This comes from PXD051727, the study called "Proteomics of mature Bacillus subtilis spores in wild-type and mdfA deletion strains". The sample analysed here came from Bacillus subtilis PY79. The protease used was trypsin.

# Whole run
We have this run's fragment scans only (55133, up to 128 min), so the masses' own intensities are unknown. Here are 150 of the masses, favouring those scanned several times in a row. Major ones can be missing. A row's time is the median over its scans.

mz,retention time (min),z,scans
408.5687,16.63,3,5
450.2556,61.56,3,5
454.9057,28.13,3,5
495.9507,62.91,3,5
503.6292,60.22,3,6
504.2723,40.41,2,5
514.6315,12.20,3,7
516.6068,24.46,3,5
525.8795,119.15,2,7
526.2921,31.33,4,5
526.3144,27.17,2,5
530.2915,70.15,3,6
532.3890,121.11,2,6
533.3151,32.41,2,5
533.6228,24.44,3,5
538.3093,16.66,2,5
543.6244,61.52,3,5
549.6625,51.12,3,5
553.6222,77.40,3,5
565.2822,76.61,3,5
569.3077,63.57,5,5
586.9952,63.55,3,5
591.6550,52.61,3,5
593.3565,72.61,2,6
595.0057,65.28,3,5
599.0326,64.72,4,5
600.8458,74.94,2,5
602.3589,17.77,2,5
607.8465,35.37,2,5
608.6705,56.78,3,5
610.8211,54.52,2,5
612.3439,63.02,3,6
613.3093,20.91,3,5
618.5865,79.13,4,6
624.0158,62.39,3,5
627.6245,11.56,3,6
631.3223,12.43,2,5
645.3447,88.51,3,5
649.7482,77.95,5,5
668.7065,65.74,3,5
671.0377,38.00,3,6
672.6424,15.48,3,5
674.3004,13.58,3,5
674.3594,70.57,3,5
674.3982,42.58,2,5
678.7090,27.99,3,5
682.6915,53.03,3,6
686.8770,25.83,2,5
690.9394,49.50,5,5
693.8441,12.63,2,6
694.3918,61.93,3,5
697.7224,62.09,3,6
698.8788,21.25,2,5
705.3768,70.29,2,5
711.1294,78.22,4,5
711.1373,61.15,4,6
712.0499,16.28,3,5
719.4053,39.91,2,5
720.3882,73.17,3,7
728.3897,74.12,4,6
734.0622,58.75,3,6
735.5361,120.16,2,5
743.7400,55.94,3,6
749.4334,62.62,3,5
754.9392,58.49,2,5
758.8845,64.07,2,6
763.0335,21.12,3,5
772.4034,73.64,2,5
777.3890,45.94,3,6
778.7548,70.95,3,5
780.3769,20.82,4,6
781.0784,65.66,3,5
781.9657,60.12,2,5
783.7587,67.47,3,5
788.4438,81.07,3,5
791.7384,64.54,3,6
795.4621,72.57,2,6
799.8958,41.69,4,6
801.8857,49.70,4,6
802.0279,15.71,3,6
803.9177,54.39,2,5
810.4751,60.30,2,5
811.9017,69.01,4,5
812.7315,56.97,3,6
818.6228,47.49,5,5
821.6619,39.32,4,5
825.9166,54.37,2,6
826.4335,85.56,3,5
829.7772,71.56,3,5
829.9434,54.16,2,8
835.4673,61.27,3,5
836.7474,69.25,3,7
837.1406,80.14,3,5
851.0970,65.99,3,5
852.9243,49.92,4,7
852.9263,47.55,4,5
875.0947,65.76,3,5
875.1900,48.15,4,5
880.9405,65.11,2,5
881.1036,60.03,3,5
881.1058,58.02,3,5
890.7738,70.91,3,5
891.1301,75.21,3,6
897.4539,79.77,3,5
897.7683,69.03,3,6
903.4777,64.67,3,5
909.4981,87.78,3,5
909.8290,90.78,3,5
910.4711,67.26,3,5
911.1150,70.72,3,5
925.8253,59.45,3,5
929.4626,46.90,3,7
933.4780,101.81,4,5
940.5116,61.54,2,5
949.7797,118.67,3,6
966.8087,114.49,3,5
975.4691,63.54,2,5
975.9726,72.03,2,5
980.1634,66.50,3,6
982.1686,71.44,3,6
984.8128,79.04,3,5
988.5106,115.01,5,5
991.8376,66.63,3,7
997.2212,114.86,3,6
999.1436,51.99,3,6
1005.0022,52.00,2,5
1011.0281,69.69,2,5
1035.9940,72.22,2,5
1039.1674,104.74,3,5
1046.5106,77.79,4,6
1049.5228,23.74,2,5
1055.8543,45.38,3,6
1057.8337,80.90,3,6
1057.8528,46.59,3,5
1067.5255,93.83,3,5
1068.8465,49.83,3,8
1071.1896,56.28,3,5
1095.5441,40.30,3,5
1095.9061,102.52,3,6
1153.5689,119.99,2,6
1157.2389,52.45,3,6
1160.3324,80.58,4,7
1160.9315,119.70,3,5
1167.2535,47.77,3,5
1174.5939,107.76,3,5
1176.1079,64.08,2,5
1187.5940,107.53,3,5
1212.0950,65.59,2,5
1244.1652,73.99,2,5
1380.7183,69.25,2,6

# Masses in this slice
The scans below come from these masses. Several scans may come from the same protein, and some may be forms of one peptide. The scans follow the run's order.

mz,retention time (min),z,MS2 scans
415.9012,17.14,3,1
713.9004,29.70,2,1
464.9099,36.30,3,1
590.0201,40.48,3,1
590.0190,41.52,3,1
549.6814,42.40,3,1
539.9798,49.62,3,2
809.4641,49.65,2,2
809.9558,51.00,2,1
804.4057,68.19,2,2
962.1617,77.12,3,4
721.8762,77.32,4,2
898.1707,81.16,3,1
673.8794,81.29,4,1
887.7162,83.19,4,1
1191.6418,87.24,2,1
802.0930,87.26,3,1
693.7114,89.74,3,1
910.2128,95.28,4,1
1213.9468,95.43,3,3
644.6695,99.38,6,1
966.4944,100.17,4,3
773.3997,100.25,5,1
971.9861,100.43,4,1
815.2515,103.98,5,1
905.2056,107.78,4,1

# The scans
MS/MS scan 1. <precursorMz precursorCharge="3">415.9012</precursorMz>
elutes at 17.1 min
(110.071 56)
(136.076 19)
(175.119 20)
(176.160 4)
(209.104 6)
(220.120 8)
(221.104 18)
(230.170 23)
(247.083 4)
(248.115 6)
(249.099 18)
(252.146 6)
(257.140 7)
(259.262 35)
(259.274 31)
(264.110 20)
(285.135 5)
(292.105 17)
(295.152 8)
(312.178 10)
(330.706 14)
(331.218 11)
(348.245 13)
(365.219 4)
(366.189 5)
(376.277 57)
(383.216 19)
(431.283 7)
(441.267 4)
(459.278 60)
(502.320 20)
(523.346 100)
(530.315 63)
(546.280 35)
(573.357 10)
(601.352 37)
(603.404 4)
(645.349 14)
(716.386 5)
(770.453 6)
Fragment matches:
- 175.119: y1 +R
- 312.178: y2 +H
- 383.216: y3 +A
- 546.280: y4 +Y
- 645.349: y5 +V
- 716.386: y6 +A
- 331.218: b1 +[+229.1629]-T
- 459.278: b2 +Q
- 530.315: b3 +A
- 601.352: b4 +A
- 295.152: y2-NH3
- 366.189: y3-NH3
- 441.267: b2-H2O
- 431.283: a2
- 502.320: a3
- 573.357: a4
- 209.104: int(AH)
- 110.071: Imm-H
- 136.076: Imm-Y
- 230.170: tag ion
Best match: [+229.1629]-TQAAVYAHR
Probability: 99%

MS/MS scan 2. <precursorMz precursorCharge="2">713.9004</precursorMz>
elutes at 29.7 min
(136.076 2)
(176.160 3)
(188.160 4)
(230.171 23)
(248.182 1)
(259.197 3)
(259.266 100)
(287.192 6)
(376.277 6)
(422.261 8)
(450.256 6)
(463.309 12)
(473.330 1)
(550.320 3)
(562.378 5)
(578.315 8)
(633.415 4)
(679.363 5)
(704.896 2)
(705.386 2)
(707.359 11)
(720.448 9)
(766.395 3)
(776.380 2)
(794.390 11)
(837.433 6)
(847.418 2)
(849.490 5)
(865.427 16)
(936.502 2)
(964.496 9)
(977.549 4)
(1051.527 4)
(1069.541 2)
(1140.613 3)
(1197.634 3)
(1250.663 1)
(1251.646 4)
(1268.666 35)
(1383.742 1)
Fragment matches:
- 376.277: y1 +K[+229.1629]
- 463.309: y2 +S
- 562.378: y3 +V
- 633.415: y4 +A
- 720.448: y5 +S
- 849.490: y6 +E
- 977.549: y7 +Q
- 1140.613: y8 +Y
- 287.192: b1 +[+229.1629]-G
- 450.256: b2 +Y
- 578.315: b3 +Q
- 707.359: b4 +E
- 794.390: b5 +S
- 865.427: b6 +A
- 964.496: b7 +V
- 1051.527: b8 +S
- 776.380: b5-H2O
- 847.418: b6-H2O
- 259.197: a1
- 422.261: a2
- 550.320: a3
- 679.363: a4
- 766.395: a5
- 837.433: a6
- 936.502: a7
- 704.896: parent-H2O^2
- 705.386: parent-NH3^2
- 136.076: Imm-Y
- 230.171: tag ion
Best match: [+229.1629]-GYQESAVSK[+229.1629]
Probability: 99%

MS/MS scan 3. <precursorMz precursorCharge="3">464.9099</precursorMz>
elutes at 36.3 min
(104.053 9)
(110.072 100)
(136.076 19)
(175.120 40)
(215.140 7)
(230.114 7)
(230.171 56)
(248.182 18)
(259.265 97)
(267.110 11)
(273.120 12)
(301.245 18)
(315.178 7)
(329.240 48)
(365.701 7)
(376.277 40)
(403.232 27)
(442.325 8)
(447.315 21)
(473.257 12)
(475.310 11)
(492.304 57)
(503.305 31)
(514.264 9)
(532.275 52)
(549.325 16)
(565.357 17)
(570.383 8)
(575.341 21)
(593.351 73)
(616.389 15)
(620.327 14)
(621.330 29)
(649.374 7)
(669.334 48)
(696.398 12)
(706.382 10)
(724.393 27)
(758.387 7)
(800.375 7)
Fragment matches:
- 175.120: y1 +R
- 403.232: y3 +ID
- 532.275: y4 +E
- 669.334: y5 +H
- 800.375: y6 +M
- 329.240: b1 +[+229.1629]-V
- 492.304: b2 +Y
- 593.351: b3 +T
- 724.393: b4 +M
- 273.120: y2-NH3
- 514.264: y4-H2O
- 575.341: b3-H2O
- 706.382: b4-H2O
- 301.245: a1
- 565.357: a3
- 696.398: a4
- 267.110: int(HE)
- 104.053: Imm-M
- 110.072: Imm-H
- 136.076: Imm-Y
- 230.171: tag ion
Best match: [+229.1629]-VYTMHEIDR
Probability: 99%

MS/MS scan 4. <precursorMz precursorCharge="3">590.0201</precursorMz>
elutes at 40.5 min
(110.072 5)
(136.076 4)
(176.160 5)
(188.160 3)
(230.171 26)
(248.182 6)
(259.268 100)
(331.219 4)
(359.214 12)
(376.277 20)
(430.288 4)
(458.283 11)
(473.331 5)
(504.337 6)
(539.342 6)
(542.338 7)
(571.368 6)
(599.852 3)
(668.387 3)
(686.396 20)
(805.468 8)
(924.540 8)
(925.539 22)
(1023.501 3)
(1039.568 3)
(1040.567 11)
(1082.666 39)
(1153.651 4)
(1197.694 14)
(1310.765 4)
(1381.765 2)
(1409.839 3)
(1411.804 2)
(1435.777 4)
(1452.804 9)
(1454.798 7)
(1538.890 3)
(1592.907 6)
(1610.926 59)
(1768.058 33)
Fragment matches:
- 376.277: y1 +K[+229.1629]
- 539.342: y2 +Y
- 668.387: y3 +E
- 1082.666: y5 +GK[+229.1629]
- 1197.694: y6 +D
- 1409.839: y8 +VI
- 359.214: b1 +[+229.1629]-E
- 458.283: b2 +V
- 571.368: b3 +I
- 686.396: b4 +D
- 331.219: a1
- 430.288: a2
- 1768.058: parent
- 136.076: Imm-Y
- 230.171: tag ion
Best match: [+229.1629]-EVIDGK[+229.1629]EYK[+229.1629]
Probability: 99%

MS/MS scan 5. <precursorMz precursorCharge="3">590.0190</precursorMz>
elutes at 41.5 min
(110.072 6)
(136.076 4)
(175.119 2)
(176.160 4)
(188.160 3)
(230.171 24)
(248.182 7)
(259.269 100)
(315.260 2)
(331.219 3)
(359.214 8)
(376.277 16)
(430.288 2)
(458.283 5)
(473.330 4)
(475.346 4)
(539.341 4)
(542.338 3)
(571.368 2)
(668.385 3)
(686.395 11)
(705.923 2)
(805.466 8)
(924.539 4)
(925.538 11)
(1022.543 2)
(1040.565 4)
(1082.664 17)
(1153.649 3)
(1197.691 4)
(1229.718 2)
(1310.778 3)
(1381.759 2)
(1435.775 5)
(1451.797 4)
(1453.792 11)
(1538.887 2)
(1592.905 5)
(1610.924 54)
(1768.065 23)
Same precursor as scan 4. Recurring here: that scan's b2, b3, b4, y1, y2, y3, y5 and y6.
Fragment matches:
- 376.277: y1 +K[+229.1629]
- 539.341: y2 +Y
- 668.385: y3 +E
- 1082.664: y5 +GK[+229.1629]
- 1197.691: y6 +D
- 1310.778: y7 +I
- 359.214: b1 +[+229.1629]-E
- 458.283: b2 +V
- 571.368: b3 +I
- 686.395: b4 +D
- 1229.718: b7 +GK[+229.1629]E
- 331.219: a1
- 430.288: a2
- 1768.065: parent
- 136.076: Imm-Y
- 230.171: tag ion
Best match: [+229.1629]-EVIDGK[+229.1629]EYK[+229.1629]
Probability: 99%

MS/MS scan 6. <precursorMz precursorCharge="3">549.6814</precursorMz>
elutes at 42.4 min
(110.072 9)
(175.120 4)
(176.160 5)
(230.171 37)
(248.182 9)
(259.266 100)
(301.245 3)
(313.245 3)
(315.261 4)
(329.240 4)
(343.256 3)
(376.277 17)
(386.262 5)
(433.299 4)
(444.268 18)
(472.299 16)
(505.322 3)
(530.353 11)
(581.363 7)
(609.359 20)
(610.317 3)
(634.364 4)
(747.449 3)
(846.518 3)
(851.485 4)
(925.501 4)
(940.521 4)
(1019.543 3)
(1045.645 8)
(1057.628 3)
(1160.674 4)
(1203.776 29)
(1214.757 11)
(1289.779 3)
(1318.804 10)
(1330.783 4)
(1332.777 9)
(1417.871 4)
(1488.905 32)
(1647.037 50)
Fragment matches:
- 376.277: y1 +K[+229.1629]
- 505.322: y2 +E
- 634.364: y3 +E
- 747.449: y4 +I
- 846.518: y5 +V
- 1203.776: y6 +K[+229.1629]
- 1318.804: y7 +N[+0.9840]
- 329.240: b1 +[+229.1629]-V
- 444.268: b2 +N[+0.9840]
- 301.245: a1
- 1647.037: parent
- 230.171: tag ion
Best match: [+229.1629]-VN[+0.9840]K[+229.1629]VIEEK[+229.1629]
Probability: 99%

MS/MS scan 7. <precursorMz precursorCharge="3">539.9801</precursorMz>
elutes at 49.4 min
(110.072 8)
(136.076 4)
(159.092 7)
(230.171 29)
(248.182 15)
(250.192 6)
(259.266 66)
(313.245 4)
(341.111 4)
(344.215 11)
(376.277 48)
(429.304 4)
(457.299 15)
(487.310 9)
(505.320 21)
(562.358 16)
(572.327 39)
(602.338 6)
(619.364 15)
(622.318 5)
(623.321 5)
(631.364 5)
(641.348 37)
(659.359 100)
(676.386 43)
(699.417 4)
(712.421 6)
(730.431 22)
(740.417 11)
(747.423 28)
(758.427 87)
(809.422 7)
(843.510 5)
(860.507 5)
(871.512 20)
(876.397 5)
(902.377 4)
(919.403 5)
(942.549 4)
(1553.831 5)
Fragment matches:
- 376.277: y1 +K[+229.1629]
- 505.320: y2 +E
- 619.364: y3 +N
- 676.386: y4 +G
- 747.423: y5 +A
- 860.507: y6 +L
- 344.215: b1 +[+229.1629]-N
- 457.299: b2 +L
- 572.327: b3 +N[+0.9840]
- 659.359: b4 +S
- 758.427: b5 +V
- 871.512: b6 +L
- 942.549: b7 +A
- 487.310: y2-H2O
- 602.338: y3-NH3
- 641.348: b4-H2O
- 740.417: b5-H2O
- 429.304: a2
- 631.364: a4
- 730.431: a5
- 230.171: tag ion
Best match: [+229.1629]-NLN[+0.9840]SVLAGNEK[+229.1629]
Probability: 99%

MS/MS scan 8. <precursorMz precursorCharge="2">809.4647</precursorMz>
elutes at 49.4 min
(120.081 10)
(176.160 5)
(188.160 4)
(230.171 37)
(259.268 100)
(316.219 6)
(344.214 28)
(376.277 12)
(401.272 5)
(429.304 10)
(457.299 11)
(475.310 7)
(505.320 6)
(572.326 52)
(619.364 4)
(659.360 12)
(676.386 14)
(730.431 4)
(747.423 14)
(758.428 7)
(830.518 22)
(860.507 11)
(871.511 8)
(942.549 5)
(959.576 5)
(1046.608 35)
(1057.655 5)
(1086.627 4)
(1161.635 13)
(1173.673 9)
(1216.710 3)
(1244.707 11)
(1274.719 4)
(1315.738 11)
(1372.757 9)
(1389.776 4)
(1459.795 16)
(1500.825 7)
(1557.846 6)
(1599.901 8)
Same neutral mass as scan 7, at another charge and at about the same time. The peaks in common include that scan's b6, b7, y1, y2, y3, y4, y5 and y6.
Fragment matches:
- 376.277: y1 +K[+229.1629]
- 505.320: y2 +E
- 619.364: y3 +N
- 676.386: y4 +G
- 747.423: y5 +A
- 860.507: y6 +L
- 959.576: y7 +V
- 1046.608: y8 +S
- 1161.635: y9 +N[+0.9840]
- 1274.719: y10 +L
- 344.214: b1 +[+229.1629]-N
- 457.299: b2 +L
- 572.326: b3 +N[+0.9840]
- 659.360: b4 +S
- 758.428: b5 +V
- 871.511: b6 +L
- 942.549: b7 +A
- 316.219: a1
- 429.304: a2
- 730.431: a5
- 230.171: tag ion
Best match: [+229.1629]-NLN[+0.9840]SVLAGNEK[+229.1629]
Probability: 99%

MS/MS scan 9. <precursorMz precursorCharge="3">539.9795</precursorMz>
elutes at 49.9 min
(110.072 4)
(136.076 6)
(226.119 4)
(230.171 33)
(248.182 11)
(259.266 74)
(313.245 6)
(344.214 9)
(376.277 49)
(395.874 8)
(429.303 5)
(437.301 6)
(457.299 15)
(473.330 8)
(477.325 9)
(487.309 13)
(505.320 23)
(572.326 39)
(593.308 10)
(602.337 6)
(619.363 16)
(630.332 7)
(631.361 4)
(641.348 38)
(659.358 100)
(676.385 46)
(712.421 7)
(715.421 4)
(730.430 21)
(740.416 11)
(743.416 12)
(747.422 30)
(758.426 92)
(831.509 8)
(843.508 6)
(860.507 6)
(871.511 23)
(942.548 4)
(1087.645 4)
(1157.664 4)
The same precursor as scan 7. Shared peaks include that scan's b6, b7, y1, y2, y3, y4, y5 and y6.
Fragment matches:
- 376.277: y1 +K[+229.1629]
- 505.320: y2 +E
- 619.363: y3 +N
- 676.385: y4 +G
- 747.422: y5 +A
- 860.507: y6 +L
- 344.214: b1 +[+229.1629]-N
- 457.299: b2 +L
- 572.326: b3 +N[+0.9840]
- 659.358: b4 +S
- 758.426: b5 +V
- 871.511: b6 +L
- 942.548: b7 +A
- 487.309: y2-H2O
- 602.337: y3-NH3
- 641.348: b4-H2O
- 740.416: b5-H2O
- 429.303: a2
- 631.361: a4
- 730.430: a5
- 230.171: tag ion
Best match: [+229.1629]-NLN[+0.9840]SVLAGNEK[+229.1629]
Probability: 99%

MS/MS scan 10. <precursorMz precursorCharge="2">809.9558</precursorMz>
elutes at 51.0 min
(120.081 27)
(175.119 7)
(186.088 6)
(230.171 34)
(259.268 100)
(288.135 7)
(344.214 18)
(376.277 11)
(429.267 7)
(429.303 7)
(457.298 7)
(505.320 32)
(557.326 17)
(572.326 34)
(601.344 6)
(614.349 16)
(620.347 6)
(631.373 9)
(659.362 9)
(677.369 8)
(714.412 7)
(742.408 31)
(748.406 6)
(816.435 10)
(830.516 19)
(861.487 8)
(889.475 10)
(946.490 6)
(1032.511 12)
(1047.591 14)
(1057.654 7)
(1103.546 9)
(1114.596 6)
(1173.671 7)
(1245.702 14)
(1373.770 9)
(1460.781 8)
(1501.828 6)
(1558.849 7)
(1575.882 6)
Against scan 7, the neutral mass is about 0.98 Da heavier. Recurring here: scan 7's b1, b2, b3, b4, y1 and y2. Moved by the same mass: that scan's y3 to 620.347, y4 to 677.369, y5 to 748.406, y6 to 861.487.
Fragment matches:
- 376.277: y1 +K[+229.1629]
- 505.320: y2 +E
- 620.347: y3 +N[+0.9840]
- 677.369: y4 +G
- 748.406: y5 +A
- 861.487: y6 +L
- 1047.591: y8 +SV
- 344.214: b1 +[+229.1629]-N
- 457.298: b2 +L
- 572.326: b3 +N[+0.9840]
- 659.362: b4 +S
- 1114.596: b9
- 429.303: a2
- 230.171: tag ion
Best match: [+229.1629]-NLN[+0.9840]SVLAGN[+0.9840]EK[+229.1629]
Probability: 99%

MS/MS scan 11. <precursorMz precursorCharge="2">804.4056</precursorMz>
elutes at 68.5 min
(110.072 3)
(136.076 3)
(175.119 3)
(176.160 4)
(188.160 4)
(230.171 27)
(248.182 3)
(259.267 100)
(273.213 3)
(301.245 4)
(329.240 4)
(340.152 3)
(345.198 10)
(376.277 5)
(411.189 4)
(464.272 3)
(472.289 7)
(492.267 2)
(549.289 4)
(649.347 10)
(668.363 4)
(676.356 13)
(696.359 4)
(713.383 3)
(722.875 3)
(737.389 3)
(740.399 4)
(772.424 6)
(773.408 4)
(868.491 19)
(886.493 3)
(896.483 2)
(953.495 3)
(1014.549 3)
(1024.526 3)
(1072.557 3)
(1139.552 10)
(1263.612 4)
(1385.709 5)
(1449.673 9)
Fragment matches:
- 1263.612: y8
- 345.198: b1 +[+229.1629]-D
- 492.267: b2 +F
- 549.289: b3 +G
- 696.359: b4 +F
- 649.347: b7^2 +K[+229.1629]ED
- 464.272: a2
- 668.363: a4
- 136.076: Imm-Y
- 230.171: tag ion
Best match: [+229.1629]-DFGFK[+229.1629]EDEY
Probability: 90%

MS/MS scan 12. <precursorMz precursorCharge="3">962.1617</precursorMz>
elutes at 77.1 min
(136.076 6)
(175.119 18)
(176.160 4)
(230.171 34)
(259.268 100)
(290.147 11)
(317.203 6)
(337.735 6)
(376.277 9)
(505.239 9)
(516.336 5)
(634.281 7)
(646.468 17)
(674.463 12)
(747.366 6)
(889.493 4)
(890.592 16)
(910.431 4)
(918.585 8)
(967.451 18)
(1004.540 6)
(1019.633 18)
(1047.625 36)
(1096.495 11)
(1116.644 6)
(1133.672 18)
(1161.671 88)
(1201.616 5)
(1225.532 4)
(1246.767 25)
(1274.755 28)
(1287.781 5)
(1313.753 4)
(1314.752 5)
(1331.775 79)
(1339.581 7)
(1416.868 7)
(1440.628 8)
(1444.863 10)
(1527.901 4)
Fragment matches:
- 175.119: y1 +R
- 290.147: y2 +D
- 505.239: y4 +TN
- 634.281: y5 +E
- 747.366: y6 +I
- 910.431: y7 +Y
- 967.451: y8 +G
- 1096.495: y9 +E
- 1225.532: y10 +E
- 1339.581: y11 +N
- 1440.628: y12 +T
- 317.203: b1 +[+229.1629]-S
- 674.463: b2 +K[+229.1629]
- 337.735: b2^2
- 918.585: b4 +PF
- 1047.625: b5 +E
- 1161.671: b6 +N
- 1274.755: b7 +L
- 1331.775: b8 +G
- 1444.863: b9 +I
- 1314.752: b8-NH3
- 1527.901: b10-H2O
- 646.468: a2
- 890.592: a4
- 1019.633: a5
- 1133.672: a6
- 1246.767: a7
- 1416.868: a9
- 136.076: Imm-Y
- 230.171: tag ion
Best match: [+229.1629]-SK[+229.1629]PFENLGITNEEGYIETNDR
Probability: 99%

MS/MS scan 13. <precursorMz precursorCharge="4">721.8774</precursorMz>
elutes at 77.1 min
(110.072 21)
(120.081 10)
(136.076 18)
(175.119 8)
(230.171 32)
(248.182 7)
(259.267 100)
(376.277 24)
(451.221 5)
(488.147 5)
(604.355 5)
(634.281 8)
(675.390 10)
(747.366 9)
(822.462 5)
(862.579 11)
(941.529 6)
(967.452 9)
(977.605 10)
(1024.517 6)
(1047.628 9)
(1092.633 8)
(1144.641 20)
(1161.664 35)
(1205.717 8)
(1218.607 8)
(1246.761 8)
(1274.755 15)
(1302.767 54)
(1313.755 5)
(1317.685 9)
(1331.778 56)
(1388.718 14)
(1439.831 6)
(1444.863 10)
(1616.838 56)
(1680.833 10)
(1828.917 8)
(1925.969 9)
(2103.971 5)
The same neutral mass as scan 12, at another charge and at about the same time. Shared peaks include scan 12's b6, b7, b8, b9, y1, y5, y6 and y8.
Fragment matches:
- 175.119: y1 +R
- 634.281: y5
- 747.366: y6 +I
- 967.452: y8 +GY
- 1047.628: b5
- 1161.664: b6 +N
- 1274.755: b7 +L
- 1331.778: b8 +G
- 1444.863: b9 +I
- 1144.641: b6-NH3
- 1246.761: a7
- 120.081: Imm-F
- 136.076: Imm-Y
- 230.171: tag ion
Best match: [+229.1629]-SK[+229.1629]PFENLGITNEEGYIETNDR
Probability: 90%

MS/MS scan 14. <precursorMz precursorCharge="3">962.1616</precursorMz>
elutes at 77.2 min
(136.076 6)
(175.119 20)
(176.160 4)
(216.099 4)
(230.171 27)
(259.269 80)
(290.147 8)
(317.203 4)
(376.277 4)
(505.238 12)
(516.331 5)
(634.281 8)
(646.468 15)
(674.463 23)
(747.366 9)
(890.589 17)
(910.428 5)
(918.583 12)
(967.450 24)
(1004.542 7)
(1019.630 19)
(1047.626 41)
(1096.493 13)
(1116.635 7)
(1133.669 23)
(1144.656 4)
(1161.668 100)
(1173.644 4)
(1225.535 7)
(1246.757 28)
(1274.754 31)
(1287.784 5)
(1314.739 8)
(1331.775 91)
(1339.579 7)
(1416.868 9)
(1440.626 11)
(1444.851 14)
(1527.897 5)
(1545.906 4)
Same precursor as scan 12 and at about the same time. Shared peaks include scan 12's y5, y6, y7, y8, y9, y10, y11 and y12.
Fragment matches:
- 175.119: y1 +R
- 290.147: y2 +D
- 505.238: y4 +TN
- 634.281: y5 +E
- 747.366: y6 +I
- 910.428: y7 +Y
- 967.450: y8 +G
- 1096.493: y9 +E
- 1225.535: y10 +E
- 1339.579: y11 +N
- 1440.626: y12 +T
- 317.203: b1 +[+229.1629]-S
- 674.463: b2 +K[+229.1629]
- 918.583: b4 +PF
- 1047.626: b5 +E
- 1161.668: b6 +N
- 1274.754: b7 +L
- 1331.775: b8 +G
- 1444.851: b9 +I
- 1545.906: b10 +T
- 1314.739: b8-NH3
- 1527.897: b10-H2O
- 646.468: a2
- 890.589: a4
- 1019.630: a5
- 1133.669: a6
- 1246.757: a7
- 1416.868: a9
- 216.099: int(TN)
- 136.076: Imm-Y
- 230.171: tag ion
Best match: [+229.1629]-SK[+229.1629]PFENLGITNEEGYIETNDR
Probability: 99%

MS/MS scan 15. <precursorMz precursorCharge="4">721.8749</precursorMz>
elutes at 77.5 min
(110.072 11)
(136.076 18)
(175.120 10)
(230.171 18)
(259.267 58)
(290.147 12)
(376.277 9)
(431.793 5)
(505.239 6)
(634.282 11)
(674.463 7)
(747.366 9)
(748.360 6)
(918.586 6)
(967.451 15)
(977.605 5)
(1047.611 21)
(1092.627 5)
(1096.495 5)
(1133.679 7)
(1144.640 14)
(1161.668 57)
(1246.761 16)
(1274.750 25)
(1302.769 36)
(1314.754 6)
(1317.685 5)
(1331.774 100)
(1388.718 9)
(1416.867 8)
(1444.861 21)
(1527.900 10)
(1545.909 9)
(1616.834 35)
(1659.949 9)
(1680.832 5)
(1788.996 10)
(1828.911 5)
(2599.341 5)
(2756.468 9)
Same neutral mass as scan 12, in a different charge state and at about the same time. Recurring here: that scan's b9, y1, y2, y4, y5, y6, y8 and y9.
Fragment matches:
- 175.120: y1 +R
- 290.147: y2 +D
- 505.239: y4 +TN
- 634.282: y5 +E
- 747.366: y6 +I
- 967.451: y8 +GY
- 1096.495: y9 +E
- 674.463: b2 +[+229.1629]-SK[+229.1629]
- 918.586: b4 +PF
- 1161.668: b6 +EN
- 1274.750: b7 +L
- 1331.774: b8 +G
- 1444.861: b9 +I
- 1545.909: b10 +T
- 1659.949: b11 +N
- 1788.996: b12 +E
- 1144.640: b6-NH3
- 1314.754: b8-NH3
- 1527.900: b10-H2O
- 1133.679: a6
- 1246.761: a7
- 1416.867: a9
- 136.076: Imm-Y
- 230.171: tag ion
Best match: [+229.1629]-SK[+229.1629]PFENLGITNEEGYIETNDR
Probability: 99%

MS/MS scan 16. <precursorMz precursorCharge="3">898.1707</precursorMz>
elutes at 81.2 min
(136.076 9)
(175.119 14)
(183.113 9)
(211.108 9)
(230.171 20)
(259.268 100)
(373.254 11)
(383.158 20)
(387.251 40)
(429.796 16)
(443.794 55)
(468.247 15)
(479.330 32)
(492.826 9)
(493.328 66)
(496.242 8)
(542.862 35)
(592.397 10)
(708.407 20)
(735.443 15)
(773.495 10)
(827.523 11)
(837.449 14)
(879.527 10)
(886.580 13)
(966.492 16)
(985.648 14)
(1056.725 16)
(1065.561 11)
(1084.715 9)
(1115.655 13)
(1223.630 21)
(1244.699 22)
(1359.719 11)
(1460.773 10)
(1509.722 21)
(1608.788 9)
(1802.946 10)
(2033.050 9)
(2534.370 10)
Fragment matches:
- 175.119: y1 +R
- 708.407: y6
- 837.449: y7 +E
- 966.492: y8 +E
- 1065.561: y9 +V
- 1223.630: y11 +SA
- 1509.722: y15
- 1608.788: y16 +V
- 773.495: b3 +[+229.1629]-GK[+229.1629]E
- 387.251: b3^2
- 886.580: b4 +L
- 443.794: b4^2
- 985.648: b5 +V
- 493.328: b5^2
- 1084.715: b6 +V
- 542.862: b6^2
- 592.397: b7^2 +V
- 735.443: b11^2
- 1056.725: a6
- 136.076: Imm-Y
- 230.171: tag ion
Best match: [+229.1629]-GK[+229.1629]ELVVVGGGDSAVEEGVYLTR
Probability: 99%

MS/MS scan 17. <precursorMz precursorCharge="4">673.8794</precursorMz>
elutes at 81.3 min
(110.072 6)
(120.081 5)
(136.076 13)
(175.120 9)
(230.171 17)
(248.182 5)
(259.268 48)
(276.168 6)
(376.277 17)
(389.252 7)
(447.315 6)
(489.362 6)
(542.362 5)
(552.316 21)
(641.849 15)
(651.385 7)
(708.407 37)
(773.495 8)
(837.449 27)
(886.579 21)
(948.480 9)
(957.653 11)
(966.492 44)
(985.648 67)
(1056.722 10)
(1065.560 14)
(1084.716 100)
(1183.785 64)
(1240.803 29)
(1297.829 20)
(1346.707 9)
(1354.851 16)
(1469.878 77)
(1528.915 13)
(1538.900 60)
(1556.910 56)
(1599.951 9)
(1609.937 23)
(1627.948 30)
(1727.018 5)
The same neutral mass as scan 16, in a different charge state and at about the same time. Recurring here: that scan's b4, b5, b6, y1, y6, y7, y8 and y9.
Fragment matches:
- 175.120: y1 +R
- 276.168: y2 +T
- 389.252: y3 +L
- 552.316: y4 +Y
- 651.385: y5 +V
- 708.407: y6 +G
- 837.449: y7 +E
- 966.492: y8 +E
- 1065.560: y9 +V
- 773.495: b3 +[+229.1629]-GK[+229.1629]E
- 886.579: b4 +L
- 985.648: b5 +V
- 1084.716: b6 +V
- 1183.785: b7 +V
- 1240.803: b8 +G
- 1297.829: b9 +G
- 1354.851: b10 +G
- 1469.878: b11 +D
- 1556.910: b12 +S
- 1627.948: b13 +A
- 1727.018: b14 +V
- 948.480: y8-H2O
- 1538.900: b12-H2O
- 1609.937: b13-H2O
- 957.653: a5
- 1056.722: a6
- 1528.915: a12
- 1599.951: a13
- 136.076: Imm-Y
- 230.171: tag ion
Best match: [+229.1629]-GK[+229.1629]ELVVVGGGDSAVEEGVYLTR
Probability: 99%

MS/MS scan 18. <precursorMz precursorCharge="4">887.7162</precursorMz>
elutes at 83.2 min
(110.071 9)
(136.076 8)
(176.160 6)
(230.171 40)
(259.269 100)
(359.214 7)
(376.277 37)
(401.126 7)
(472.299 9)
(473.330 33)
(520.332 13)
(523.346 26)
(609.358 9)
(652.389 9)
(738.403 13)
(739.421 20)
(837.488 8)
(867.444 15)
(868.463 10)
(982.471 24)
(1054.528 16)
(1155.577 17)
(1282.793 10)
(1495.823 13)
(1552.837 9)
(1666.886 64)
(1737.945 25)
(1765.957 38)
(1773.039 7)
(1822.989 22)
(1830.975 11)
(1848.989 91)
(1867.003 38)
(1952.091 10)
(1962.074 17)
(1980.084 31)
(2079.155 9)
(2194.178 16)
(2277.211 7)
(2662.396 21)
Fragment matches:
- 376.277: y1 +K[+229.1629]
- 523.346: y2 +F
- 652.389: y3 +E
- 739.421: y4 +S
- 868.463: y5 +E
- 1054.528: y7 +GE
- 1155.577: y8 +T
- 359.214: b1 +[+229.1629]-E
- 472.299: b2 +I
- 609.358: b3 +H
- 738.403: b4 +E
- 867.444: b5 +E
- 1848.989: b13-NH3
- 1962.074: b14-NH3
- 2277.211: b17-NH3
- 110.071: Imm-H
- 230.171: tag ion
Best match: [+229.1629]-EIHEENGK[+229.1629]VGNVTLVDTVTGEESEFK[+229.1629]
Probability: 90%

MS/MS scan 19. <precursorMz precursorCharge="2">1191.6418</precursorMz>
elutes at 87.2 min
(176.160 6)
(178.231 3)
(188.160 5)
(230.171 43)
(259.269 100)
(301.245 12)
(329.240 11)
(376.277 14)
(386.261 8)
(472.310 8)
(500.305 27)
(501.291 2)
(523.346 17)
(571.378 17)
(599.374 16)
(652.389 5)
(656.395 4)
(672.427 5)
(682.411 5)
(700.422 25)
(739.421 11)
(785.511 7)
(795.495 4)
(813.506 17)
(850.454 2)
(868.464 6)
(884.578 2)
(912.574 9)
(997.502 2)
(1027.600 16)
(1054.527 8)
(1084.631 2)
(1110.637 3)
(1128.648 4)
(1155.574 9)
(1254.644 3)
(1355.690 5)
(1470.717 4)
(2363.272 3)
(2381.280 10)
Against scan 18, the neutral mass is about 1165.57 Da lighter. Shared peaks include that scan's y1, y2, y3, y4, y5, y7 and y8.
Fragment matches:
- 376.277: y1 +K[+229.1629]
- 523.346: y2 +F
- 652.389: y3 +E
- 739.421: y4 +S
- 868.464: y5 +E
- 997.502: y6 +E
- 1054.527: y7 +G
- 1155.574: y8 +T
- 1254.644: y9 +V
- 1355.690: y10 +T
- 1470.717: y11 +D
- 329.240: b1 +[+229.1629]-V
- 386.261: b2 +G
- 500.305: b3 +N
- 599.374: b4 +V
- 700.422: b5 +T
- 813.506: b6 +L
- 912.574: b7 +V
- 1027.600: b8 +D
- 1128.648: b9 +T
- 850.454: y5-H2O
- 682.411: b5-H2O
- 795.495: b6-H2O
- 1110.637: b9-H2O
- 301.245: a1
- 472.310: a3
- 571.378: a4
- 672.427: a5
- 785.511: a6
- 884.578: a7
- 230.171: tag ion
Best match: [+229.1629]-VGNVTLVDTVTGEESEFK[+229.1629]
Probability: 99%

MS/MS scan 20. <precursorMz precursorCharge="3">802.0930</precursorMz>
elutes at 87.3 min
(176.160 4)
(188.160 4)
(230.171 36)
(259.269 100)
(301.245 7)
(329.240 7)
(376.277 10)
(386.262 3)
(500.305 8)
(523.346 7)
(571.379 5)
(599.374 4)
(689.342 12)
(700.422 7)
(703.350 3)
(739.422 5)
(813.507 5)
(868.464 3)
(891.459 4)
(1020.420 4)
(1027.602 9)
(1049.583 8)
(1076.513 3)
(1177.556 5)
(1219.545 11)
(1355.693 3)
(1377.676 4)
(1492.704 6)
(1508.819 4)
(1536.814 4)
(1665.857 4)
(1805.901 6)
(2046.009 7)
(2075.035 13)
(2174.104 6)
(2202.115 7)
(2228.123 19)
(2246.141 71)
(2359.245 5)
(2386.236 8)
Relative to scan 19, the neutral mass is about 21.99 Da heavier. Recurring here: scan 19's b4, b5, b6, b8, y1, y2, y4 and y5. Moved by the same mass: scan 19's y7 to 1076.513, y8 to 1177.556, y10 to 1377.676, y11 to 1492.704.
Fragment matches:
- 376.277: y1 +K[+229.1629]
- 523.346: y2 +F
- 739.422: y4 +SE
- 868.464: y5 +E
- 1076.513: y7 +GE[+21.9819]
- 1177.556: y8 +T
- 1377.676: y10 +TV
- 689.342: y10^2
- 1492.704: y11 +D
- 1805.901: y14 +TLV
- 329.240: b1 +[+229.1629]-V
- 386.262: b2 +G
- 500.305: b3 +N
- 599.374: b4 +V
- 700.422: b5 +T
- 813.507: b6 +L
- 1027.602: b8 +VD
- 1536.814: b13
- 1665.857: b14 +E
- 301.245: a1
- 571.379: a4
- 1508.819: a13
- 230.171: tag ion
Best match: [+229.1629]-VGNVTLVDTVTGEESEFK[+229.1629] with a sodium ion in place of a proton (+21.982 Da) (unlocalised)
Probability: 90%

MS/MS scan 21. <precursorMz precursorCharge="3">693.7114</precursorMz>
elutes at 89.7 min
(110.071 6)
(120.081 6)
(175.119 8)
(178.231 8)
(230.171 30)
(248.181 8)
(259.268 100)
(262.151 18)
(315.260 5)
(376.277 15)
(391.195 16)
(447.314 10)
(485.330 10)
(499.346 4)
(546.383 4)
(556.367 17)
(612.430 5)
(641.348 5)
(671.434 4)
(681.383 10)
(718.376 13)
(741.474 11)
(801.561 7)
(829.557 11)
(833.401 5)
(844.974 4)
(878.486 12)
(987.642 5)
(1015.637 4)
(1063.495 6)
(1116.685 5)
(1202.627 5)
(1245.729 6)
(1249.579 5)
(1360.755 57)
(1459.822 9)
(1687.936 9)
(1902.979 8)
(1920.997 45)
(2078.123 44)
Fragment matches:
- 175.119: y1 +R
- 262.151: y2 +S
- 391.195: y3 +E
- 718.376: y6 +VLD
- 833.401: y7 +D
- 1063.495: y9 +TE
- 1249.579: y10 +W
- 829.557: b3 +[+229.1629]-IK[+229.1629]E
- 1015.637: b4 +W
- 1116.685: b5 +T
- 1245.729: b6 +E
- 1360.755: b7 +D
- 1459.822: b8 +V
- 1687.936: b10 +LD
- 315.260: a1
- 801.561: a3
- 987.642: a4
- 2078.123: parent
- 230.171: tag ion
Best match: [+229.1629]-IK[+229.1629]EWTEDVLDESR picked at isotope +1
Probability: 99%

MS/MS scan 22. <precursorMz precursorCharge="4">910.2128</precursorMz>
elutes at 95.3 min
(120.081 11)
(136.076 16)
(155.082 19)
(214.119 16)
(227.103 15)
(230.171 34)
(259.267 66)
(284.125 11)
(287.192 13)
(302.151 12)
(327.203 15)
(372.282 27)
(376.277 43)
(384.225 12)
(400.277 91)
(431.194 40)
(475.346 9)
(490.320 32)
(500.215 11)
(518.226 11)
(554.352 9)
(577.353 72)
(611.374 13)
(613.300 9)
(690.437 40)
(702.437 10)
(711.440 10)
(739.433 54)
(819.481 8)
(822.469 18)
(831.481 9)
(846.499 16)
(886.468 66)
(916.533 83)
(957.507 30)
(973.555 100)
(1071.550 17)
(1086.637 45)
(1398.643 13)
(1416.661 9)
Fragment matches:
- 376.277: y1 +K[+229.1629]
- 490.320: y2 +N
- 577.353: y3 +S
- 690.437: y4 +L
- 819.481: y5 +E
- 916.533: y6 +P
- 973.555: y7 +G
- 1086.637: y8 +L
- 287.192: b1 +[+229.1629]-G
- 400.277: b2 +I
- 554.352: b4 +PG
- 611.374: b5 +G
- 739.433: b6 +Q
- 886.468: b7 +M[+15.9949]
- 957.507: b8 +A
- 1071.550: b9 +N
- 1416.661: b12 +TED
- 822.469: b7-CH4SO
- 372.282: a2
- 711.440: a6
- 155.082: int(PG)
- 227.103: int(PE)
- 284.125: int(GPE)
- 302.151: int(PGF)
- 431.194: int(PGFE)
- 518.226: int(PGFES)
- 120.081: Imm-F
- 136.076: Imm-Y
- 230.171: tag ion
Best match: [+229.1629]-GIPGGQM[+15.9949]ANTEDVENYPGFESILGPELSNK[+229.1629]
Probability: 90%

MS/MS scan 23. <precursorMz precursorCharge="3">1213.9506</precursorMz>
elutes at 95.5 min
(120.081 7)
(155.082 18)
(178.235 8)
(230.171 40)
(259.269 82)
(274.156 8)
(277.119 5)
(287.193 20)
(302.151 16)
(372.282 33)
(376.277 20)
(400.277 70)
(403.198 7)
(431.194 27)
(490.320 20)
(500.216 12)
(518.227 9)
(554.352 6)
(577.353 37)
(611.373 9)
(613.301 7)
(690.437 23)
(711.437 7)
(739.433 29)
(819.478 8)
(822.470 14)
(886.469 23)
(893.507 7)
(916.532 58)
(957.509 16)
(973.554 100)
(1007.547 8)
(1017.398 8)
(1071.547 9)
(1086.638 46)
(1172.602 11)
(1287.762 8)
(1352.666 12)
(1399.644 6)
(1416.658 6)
Fragment matches:
- 376.277: y1 +K[+229.1629]
- 490.320: y2 +N
- 577.353: y3 +S
- 690.437: y4 +L
- 819.478: y5 +E
- 916.532: y6 +P
- 973.554: y7 +G
- 1086.638: y8 +L
- 287.193: b1 +[+229.1629]-G
- 400.277: b2 +I
- 554.352: b4 +PG
- 611.373: b5 +G
- 739.433: b6 +Q
- 886.469: b7 +M[+15.9949]
- 957.509: b8 +A
- 1071.547: b9 +N
- 1172.602: b10 +T
- 1416.658: b12 +ED
- 822.470: b7-CH4SO
- 893.507: b8-CH4SO
- 1007.547: b9-CH4SO
- 1352.666: b12-CH4SO
- 1399.644: b12-NH3
- 372.282: a2
- 711.437: a6
- 155.082: int(PG)
- 277.119: int(FE)
- 302.151: int(PGF)
- 431.194: int(PGFE)
- 518.227: int(PGFES)
- 120.081: Imm-F
- 230.171: tag ion
Best match: [+229.1629]-GIPGGQM[+15.9949]ANTEDVENYPGFESILGPELSNK[+229.1629] picked at isotope +2
Probability: 95%
Competing matches: [+229.1629]-GIPGGQM[+15.9949]ANTEDVEN[+0.9840]YPGFESILGPELSNK[+229.1629] picked at isotope +1 - 5%
The extra dalton could be deamidation or an isotope peak.

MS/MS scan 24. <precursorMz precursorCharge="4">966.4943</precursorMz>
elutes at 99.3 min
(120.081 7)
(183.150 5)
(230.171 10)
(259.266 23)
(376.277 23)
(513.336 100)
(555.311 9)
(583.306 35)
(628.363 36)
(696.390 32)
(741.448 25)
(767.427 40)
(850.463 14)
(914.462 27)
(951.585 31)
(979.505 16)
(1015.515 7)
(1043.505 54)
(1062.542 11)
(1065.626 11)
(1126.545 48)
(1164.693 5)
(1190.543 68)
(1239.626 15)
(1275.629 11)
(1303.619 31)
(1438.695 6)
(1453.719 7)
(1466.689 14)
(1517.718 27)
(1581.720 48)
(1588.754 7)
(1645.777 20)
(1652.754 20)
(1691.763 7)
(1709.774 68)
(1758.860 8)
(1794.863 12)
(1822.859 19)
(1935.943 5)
Fragment matches:
- 376.277: y1 +K[+229.1629]
- 513.336: y2 +H
- 628.363: y3 +D
- 741.448: y4 +L
- 951.585: y6 +PI
- 1065.626: y7 +N
- 1164.693: y8 +V
- 583.306: b3 +[+229.1629]-ESH
- 696.390: b4 +L
- 767.427: b5 +A
- 914.462: b6 +M[+15.9949]
- 1043.505: b7 +E
- 1190.543: b8 +M[+15.9949]
- 1303.619: b9 +L
- 1466.689: b10 +Y
- 1581.720: b11 +D
- 1652.754: b12 +A
- 1709.774: b13 +G
- 1822.859: b14 +I
- 1935.943: b15 +I
- 850.463: b6-CH4SO
- 979.505: b7-CH4SO
- 1126.545: b8-CH4SO
- 1239.626: b9-CH4SO
- 1517.718: b11-CH4SO
- 1588.754: b12-CH4SO
- 1645.777: b13-CH4SO
- 1691.763: b13-H2O
- 1758.860: b14-CH4SO
- 555.311: a3
- 1015.515: a7
- 1275.629: a9
- 1438.695: a10
- 1794.863: a14
- 120.081: Imm-F
- 230.171: tag ion
Best match: [+229.1629]-ESHLAM[+15.9949]EM[+15.9949]LYDAGIITSAEFVEVNPILDHK[+229.1629]
Probability: 99%

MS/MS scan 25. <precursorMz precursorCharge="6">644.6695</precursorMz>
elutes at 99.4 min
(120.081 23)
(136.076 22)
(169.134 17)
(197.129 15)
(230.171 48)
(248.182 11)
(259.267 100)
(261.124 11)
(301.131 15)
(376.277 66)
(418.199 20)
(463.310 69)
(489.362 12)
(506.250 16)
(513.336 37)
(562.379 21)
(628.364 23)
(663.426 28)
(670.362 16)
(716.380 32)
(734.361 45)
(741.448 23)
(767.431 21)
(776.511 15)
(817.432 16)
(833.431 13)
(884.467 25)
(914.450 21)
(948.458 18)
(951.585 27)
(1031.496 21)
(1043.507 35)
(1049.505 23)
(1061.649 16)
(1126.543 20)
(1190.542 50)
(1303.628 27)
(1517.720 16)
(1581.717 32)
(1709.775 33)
The same neutral mass as scan 24, at another charge and at about the same time. Shared peaks include that scan's b9, b11, b13, y1, y2, y3, y4 and y6.
Fragment matches:
- 376.277: y1 +K[+229.1629]
- 513.336: y2 +H
- 628.364: y3 +D
- 741.448: y4 +L
- 951.585: y6 +PI
- 767.431: b5
- 1043.507: b7 +M[+15.9949]E
- 1190.542: b8 +M[+15.9949]
- 1303.628: b9 +L
- 1581.717: b11 +YD
- 1709.775: b13 +AG
- 1126.543: b8-CH4SO
- 1517.720: b11-CH4SO
- 120.081: Imm-F
- 136.076: Imm-Y
- 230.171: tag ion
Best match: [+229.1629]-ESHLAM[+15.9949]EM[+15.9949]LYDAGIITSAEFVEVNPILDHK[+229.1629]
Probability: 90%

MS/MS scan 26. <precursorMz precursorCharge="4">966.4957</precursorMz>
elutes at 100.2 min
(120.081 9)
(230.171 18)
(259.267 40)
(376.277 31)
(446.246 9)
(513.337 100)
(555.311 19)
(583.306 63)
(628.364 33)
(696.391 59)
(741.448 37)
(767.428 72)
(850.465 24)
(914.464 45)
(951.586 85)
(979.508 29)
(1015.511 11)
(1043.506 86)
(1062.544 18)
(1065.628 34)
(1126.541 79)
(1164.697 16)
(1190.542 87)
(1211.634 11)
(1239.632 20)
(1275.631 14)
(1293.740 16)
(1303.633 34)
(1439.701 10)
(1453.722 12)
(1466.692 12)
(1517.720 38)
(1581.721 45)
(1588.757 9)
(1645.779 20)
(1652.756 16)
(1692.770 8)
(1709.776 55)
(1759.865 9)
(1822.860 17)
The same precursor as scan 24. Recurring here: scan 24's b14, y1, y2, y3, y4, y6, y7 and y8.
Fragment matches:
- 376.277: y1 +K[+229.1629]
- 513.337: y2 +H
- 628.364: y3 +D
- 741.448: y4 +L
- 951.586: y6 +PI
- 1065.628: y7 +N
- 1164.697: y8 +V
- 1293.740: y9 +E
- 446.246: b2 +[+229.1629]-ES
- 583.306: b3 +H
- 696.391: b4 +L
- 767.428: b5 +A
- 914.464: b6 +M[+15.9949]
- 1043.506: b7 +E
- 1190.542: b8 +M[+15.9949]
- 1303.633: b9 +L
- 1466.692: b10 +Y
- 1581.721: b11 +D
- 1652.756: b12 +A
- 1709.776: b13 +G
- 1822.860: b14 +I
- 850.465: b6-CH4SO
- 979.508: b7-CH4SO
- 1126.541: b8-CH4SO
- 1239.632: b9-CH4SO
- 1517.720: b11-CH4SO
- 1588.757: b12-CH4SO
- 1645.779: b13-CH4SO
- 555.311: a3
- 1015.511: a7
- 1275.631: a9
- 120.081: Imm-F
- 230.171: tag ion
Best match: [+229.1629]-ESHLAM[+15.9949]EM[+15.9949]LYDAGIITSAEFVEVNPILDHK[+229.1629]
Probability: 98%

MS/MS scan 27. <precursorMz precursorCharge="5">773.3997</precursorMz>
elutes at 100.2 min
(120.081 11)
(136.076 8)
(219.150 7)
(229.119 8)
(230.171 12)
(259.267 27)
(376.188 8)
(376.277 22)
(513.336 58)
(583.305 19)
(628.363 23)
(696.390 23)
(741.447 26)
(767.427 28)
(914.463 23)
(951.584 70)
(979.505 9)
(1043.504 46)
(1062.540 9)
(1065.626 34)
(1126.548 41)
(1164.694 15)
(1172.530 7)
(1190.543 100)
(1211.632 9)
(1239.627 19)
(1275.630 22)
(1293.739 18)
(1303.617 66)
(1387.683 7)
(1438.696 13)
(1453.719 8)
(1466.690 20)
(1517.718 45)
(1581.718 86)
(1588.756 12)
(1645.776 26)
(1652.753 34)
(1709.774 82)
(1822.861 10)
The same neutral mass as scan 26, at another charge and at about the same time. Recurring here: that scan's y1, y2, y3, y4, y6, y7, y8 and y9.
Fragment matches:
- 376.277: y1 +K[+229.1629]
- 513.336: y2 +H
- 628.363: y3 +D
- 741.447: y4 +L
- 951.584: y6 +PI
- 1065.626: y7 +N
- 1164.694: y8 +V
- 1293.739: y9 +E
- 583.305: b3 +[+229.1629]-ESH
- 696.390: b4 +L
- 767.427: b5 +A
- 914.463: b6 +M[+15.9949]
- 1043.504: b7 +E
- 1190.543: b8 +M[+15.9949]
- 1303.617: b9 +L
- 1466.690: b10 +Y
- 1581.718: b11 +D
- 1652.753: b12 +A
- 1709.774: b13 +G
- 1822.861: b14 +I
- 979.505: b7-CH4SO
- 1126.548: b8-CH4SO
- 1172.530: b8-H2O
- 1239.627: b9-CH4SO
- 1517.718: b11-CH4SO
- 1588.756: b12-CH4SO
- 1645.776: b13-CH4SO
- 1275.630: a9
- 1438.696: a10
- 229.119: int(VE)
- 376.188: int(EFV)
- 120.081: Imm-F
- 136.076: Imm-Y
- 230.171: tag ion
Best match: [+229.1629]-ESHLAM[+15.9949]EM[+15.9949]LYDAGIITSAEFVEVNPILDHK[+229.1629]
Probability: 99%

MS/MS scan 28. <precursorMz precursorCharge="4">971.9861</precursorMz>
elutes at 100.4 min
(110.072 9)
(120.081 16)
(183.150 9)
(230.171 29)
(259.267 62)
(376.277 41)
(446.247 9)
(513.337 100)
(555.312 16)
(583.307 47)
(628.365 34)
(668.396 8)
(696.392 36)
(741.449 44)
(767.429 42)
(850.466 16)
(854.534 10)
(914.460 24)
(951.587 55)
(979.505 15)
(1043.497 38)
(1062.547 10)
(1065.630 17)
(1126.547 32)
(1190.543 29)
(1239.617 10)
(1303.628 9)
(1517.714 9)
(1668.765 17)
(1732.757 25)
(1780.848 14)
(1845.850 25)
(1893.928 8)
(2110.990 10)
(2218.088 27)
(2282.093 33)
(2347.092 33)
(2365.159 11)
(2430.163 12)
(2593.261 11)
Fragment matches:
- 376.277: y1 +K[+229.1629]
- 513.337: y2 +H
- 628.365: y3 +D
- 741.449: y4 +L
- 854.534: y5 +I
- 951.587: y6 +P
- 1065.630: y7 +N
- 446.247: b2 +[+229.1629]-ES
- 583.307: b3 +H
- 696.392: b4 +L
- 767.429: b5 +A
- 914.460: b6 +M[+15.9949]
- 850.466: b6-CH4SO
- 979.505: b7-CH4SO
- 555.312: a3
- 668.396: a4
- 110.072: Imm-H
- 120.081: Imm-F
- 230.171: tag ion
Best match: [+229.1629]-ESHLAM[+15.9949]EMLYDAGIITSAEFVEVNPILDHK[+229.1629], carrying a potassium ion in place of a proton (+37.956 Da) at an undetermined site
Probability: 40%

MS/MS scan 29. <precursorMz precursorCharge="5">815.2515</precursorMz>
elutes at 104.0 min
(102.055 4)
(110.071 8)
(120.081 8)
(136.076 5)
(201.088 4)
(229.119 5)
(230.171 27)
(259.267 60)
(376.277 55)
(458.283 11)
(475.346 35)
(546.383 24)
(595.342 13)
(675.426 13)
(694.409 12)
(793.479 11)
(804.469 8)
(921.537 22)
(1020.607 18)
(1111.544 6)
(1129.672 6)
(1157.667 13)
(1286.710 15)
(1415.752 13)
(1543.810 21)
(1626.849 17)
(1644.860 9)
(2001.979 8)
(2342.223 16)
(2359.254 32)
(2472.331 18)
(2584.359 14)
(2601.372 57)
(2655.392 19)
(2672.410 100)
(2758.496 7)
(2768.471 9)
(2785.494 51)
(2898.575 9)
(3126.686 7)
Fragment matches:
- 376.277: y1 +K[+229.1629]
- 475.346: y2 +V
- 546.383: y3 +A
- 675.426: y4 +E
- 804.469: y5 +E
- 458.283: b2 +[+229.1629]-LD
- 595.342: b3 +H
- 694.409: b4 +V
- 793.479: b5 +V
- 921.537: b6 +Q
- 1020.607: b7 +V
- 1157.667: b8 +H
- 1286.710: b9 +E
- 1415.752: b10 +E
- 1543.810: b11 +Q
- 1644.860: b12 +T
- 2001.979: b15 +QND
- 2359.254: b16 +K[+229.1629]
- 2472.331: b17 +L
- 2601.372: b18 +E
- 2672.410: b19 +A
- 2785.494: b20 +L
- 2898.575: b21 +I
- 3126.686: b23 +ID
- 1626.849: b12-H2O
- 2342.223: b16-NH3
- 2584.359: b18-NH3
- 2655.392: b19-NH3
- 2768.471: b20-NH3
- 1129.672: a8
- 201.088: int(EA)
- 229.119: int(ID)
- 102.055: Imm-E
- 110.071: Imm-H
- 230.171: tag ion
Best match: [+229.1629]-LDHVVQVHEEQTQNDK[+229.1629]LEALIIDAAEEAVK[+229.1629]
Probability: 99%

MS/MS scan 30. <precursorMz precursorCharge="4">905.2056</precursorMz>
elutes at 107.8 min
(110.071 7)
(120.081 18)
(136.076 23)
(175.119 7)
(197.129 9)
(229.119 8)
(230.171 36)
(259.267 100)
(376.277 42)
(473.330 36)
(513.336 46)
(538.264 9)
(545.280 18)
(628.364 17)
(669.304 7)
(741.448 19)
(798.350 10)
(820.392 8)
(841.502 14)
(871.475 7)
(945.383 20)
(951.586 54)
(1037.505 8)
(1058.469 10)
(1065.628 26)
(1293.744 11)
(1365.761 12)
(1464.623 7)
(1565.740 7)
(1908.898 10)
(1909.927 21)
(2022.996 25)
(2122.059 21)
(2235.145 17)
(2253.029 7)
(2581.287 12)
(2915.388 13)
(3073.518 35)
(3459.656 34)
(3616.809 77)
Compared with scan 24, this peptide measures about 245.15 Da lighter. The peaks in common include scan 24's y1, y2, y3, y4, y6 and y7. Shifted by that mass: that scan's b6 to 669.304, b7 to 798.350, b8 to 945.383, b9 to 1058.469, b13 to 1464.623.
Fragment matches:
- 376.277: y1 +K[+229.1629]
- 513.336: y2 +H
- 628.364: y3 +D
- 741.448: y4 +L
- 951.586: y6 +PI
- 1065.628: y7 +N
- 1293.744: y9 +EV
- 538.264: b5
- 669.304: b6 +M
- 798.350: b7 +E
- 945.383: b8 +M[+15.9949]
- 1058.469: b9 +L
- 1464.623: b13
- 110.071: Imm-H
- 120.081: Imm-F
- 136.076: Imm-Y
- 230.171: tag ion
Best match: ESHLAMEM[+15.9949]LYDAGIITSAEFVEVNPILDHK[+229.1629]
Probability: 90%

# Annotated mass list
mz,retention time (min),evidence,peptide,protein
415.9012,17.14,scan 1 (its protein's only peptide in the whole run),[+229.1629]-TQAAVYAHR,liaR (rests on one peptide)
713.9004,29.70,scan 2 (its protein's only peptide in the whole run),[+229.1629]-GYQESAVSK[+229.1629],cadA (rests on one peptide)
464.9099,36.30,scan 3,[+229.1629]-VYTMHEIDR,rocF
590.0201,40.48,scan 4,[+229.1629]-EVIDGK[+229.1629]EYK[+229.1629],trxB
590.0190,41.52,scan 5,[+229.1629]-EVIDGK[+229.1629]EYK[+229.1629],trxB
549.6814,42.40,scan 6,[+229.1629]-VN[+0.9840]K[+229.1629]VIEEK[+229.1629],rocF
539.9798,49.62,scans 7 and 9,[+229.1629]-NLN[+0.9840]SVLAGNEK[+229.1629],rocF
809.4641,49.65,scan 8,[+229.1629]-NLN[+0.9840]SVLAGNEK[+229.1629],rocF
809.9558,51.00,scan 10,[+229.1629]-NLN[+0.9840]SVLAGN[+0.9840]EK[+229.1629],rocF
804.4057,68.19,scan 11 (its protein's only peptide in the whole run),[+229.1629]-DFGFK[+229.1629]EDEY,era (rests on one peptide)
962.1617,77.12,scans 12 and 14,[+229.1629]-SK[+229.1629]PFENLGITNEEGYIETNDR,trxB
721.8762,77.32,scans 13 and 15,[+229.1629]-SK[+229.1629]PFENLGITNEEGYIETNDR,trxB
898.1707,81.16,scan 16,[+229.1629]-GK[+229.1629]ELVVVGGGDSAVEEGVYLTR,trxB
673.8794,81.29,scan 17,[+229.1629]-GK[+229.1629]ELVVVGGGDSAVEEGVYLTR,trxB
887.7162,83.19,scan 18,[+229.1629]-EIHEENGK[+229.1629]VGNVTLVDTVTGEESEFK[+229.1629],trxB
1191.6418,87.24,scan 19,[+229.1629]-VGNVTLVDTVTGEESEFK[+229.1629],trxB
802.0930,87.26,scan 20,"[+229.1629]-VGNVTLVDTVTGEESEFK[+229.1629], carrying a sodium ion in place of a proton (+21.982 Da) at an undetermined site",trxB
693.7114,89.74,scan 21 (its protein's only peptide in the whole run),[+229.1629]-IK[+229.1629]EWTEDVLDESR picked at isotope +1,yloC (rests on one peptide)
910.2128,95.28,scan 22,[+229.1629]-GIPGGQM[+15.9949]ANTEDVENYPGFESILGPELSNK[+229.1629],trxB
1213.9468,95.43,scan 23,[+229.1629]-GIPGGQM[+15.9949]ANTEDVENYPGFESILGPELSNK[+229.1629] picked at isotope +2,trxB
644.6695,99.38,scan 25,[+229.1629]-ESHLAM[+15.9949]EM[+15.9949]LYDAGIITSAEFVEVNPILDHK[+229.1629],rocF
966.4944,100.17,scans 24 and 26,[+229.1629]-ESHLAM[+15.9949]EM[+15.9949]LYDAGIITSAEFVEVNPILDHK[+229.1629],rocF
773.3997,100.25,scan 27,[+229.1629]-ESHLAM[+15.9949]EM[+15.9949]LYDAGIITSAEFVEVNPILDHK[+229.1629],rocF
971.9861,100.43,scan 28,[+229.1629]-ESHLAM[+15.9949]EMLYDAGIITSAEFVEVNPILDHK[+229.1629] with a potassium ion in place of a proton (+37.956 Da); the site is not settled (only a guess),"rocF, if the peptide is right"
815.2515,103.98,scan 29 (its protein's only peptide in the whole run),[+229.1629]-LDHVVQVHEEQTQNDK[+229.1629]LEALIIDAAEEAVK[+229.1629],yloC (rests on one peptide)
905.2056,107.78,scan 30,ESHLAMEM[+15.9949]LYDAGIITSAEFVEVNPILDHK[+229.1629],rocF

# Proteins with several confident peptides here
- Scans 3, 6, 7, 8, 9, 10, 24, 25, 26, 27 and 30: 4 peptides of Arginase (rocF, P39138). These scans cover residues 65-75, 80-87, 190-198 and 247-276 of its 296 residues. Scan 28 may belong here too.
- Scans 4, 5, 12, 13, 14, 15, 16, 17, 18, 19, 20, 22 and 23: 6 peptides of Thioredoxin reductase (trxB, P80880). These scans cover residues 38-67, 86-94, 145-166, 206-231 and 245-265 of its 316 residues.
- Scans 21 and 29: 2 peptides of Endoribonuclease YloC (yloC, O34441). These scans cover residues 113-142 and 192-204 of its 291 residues.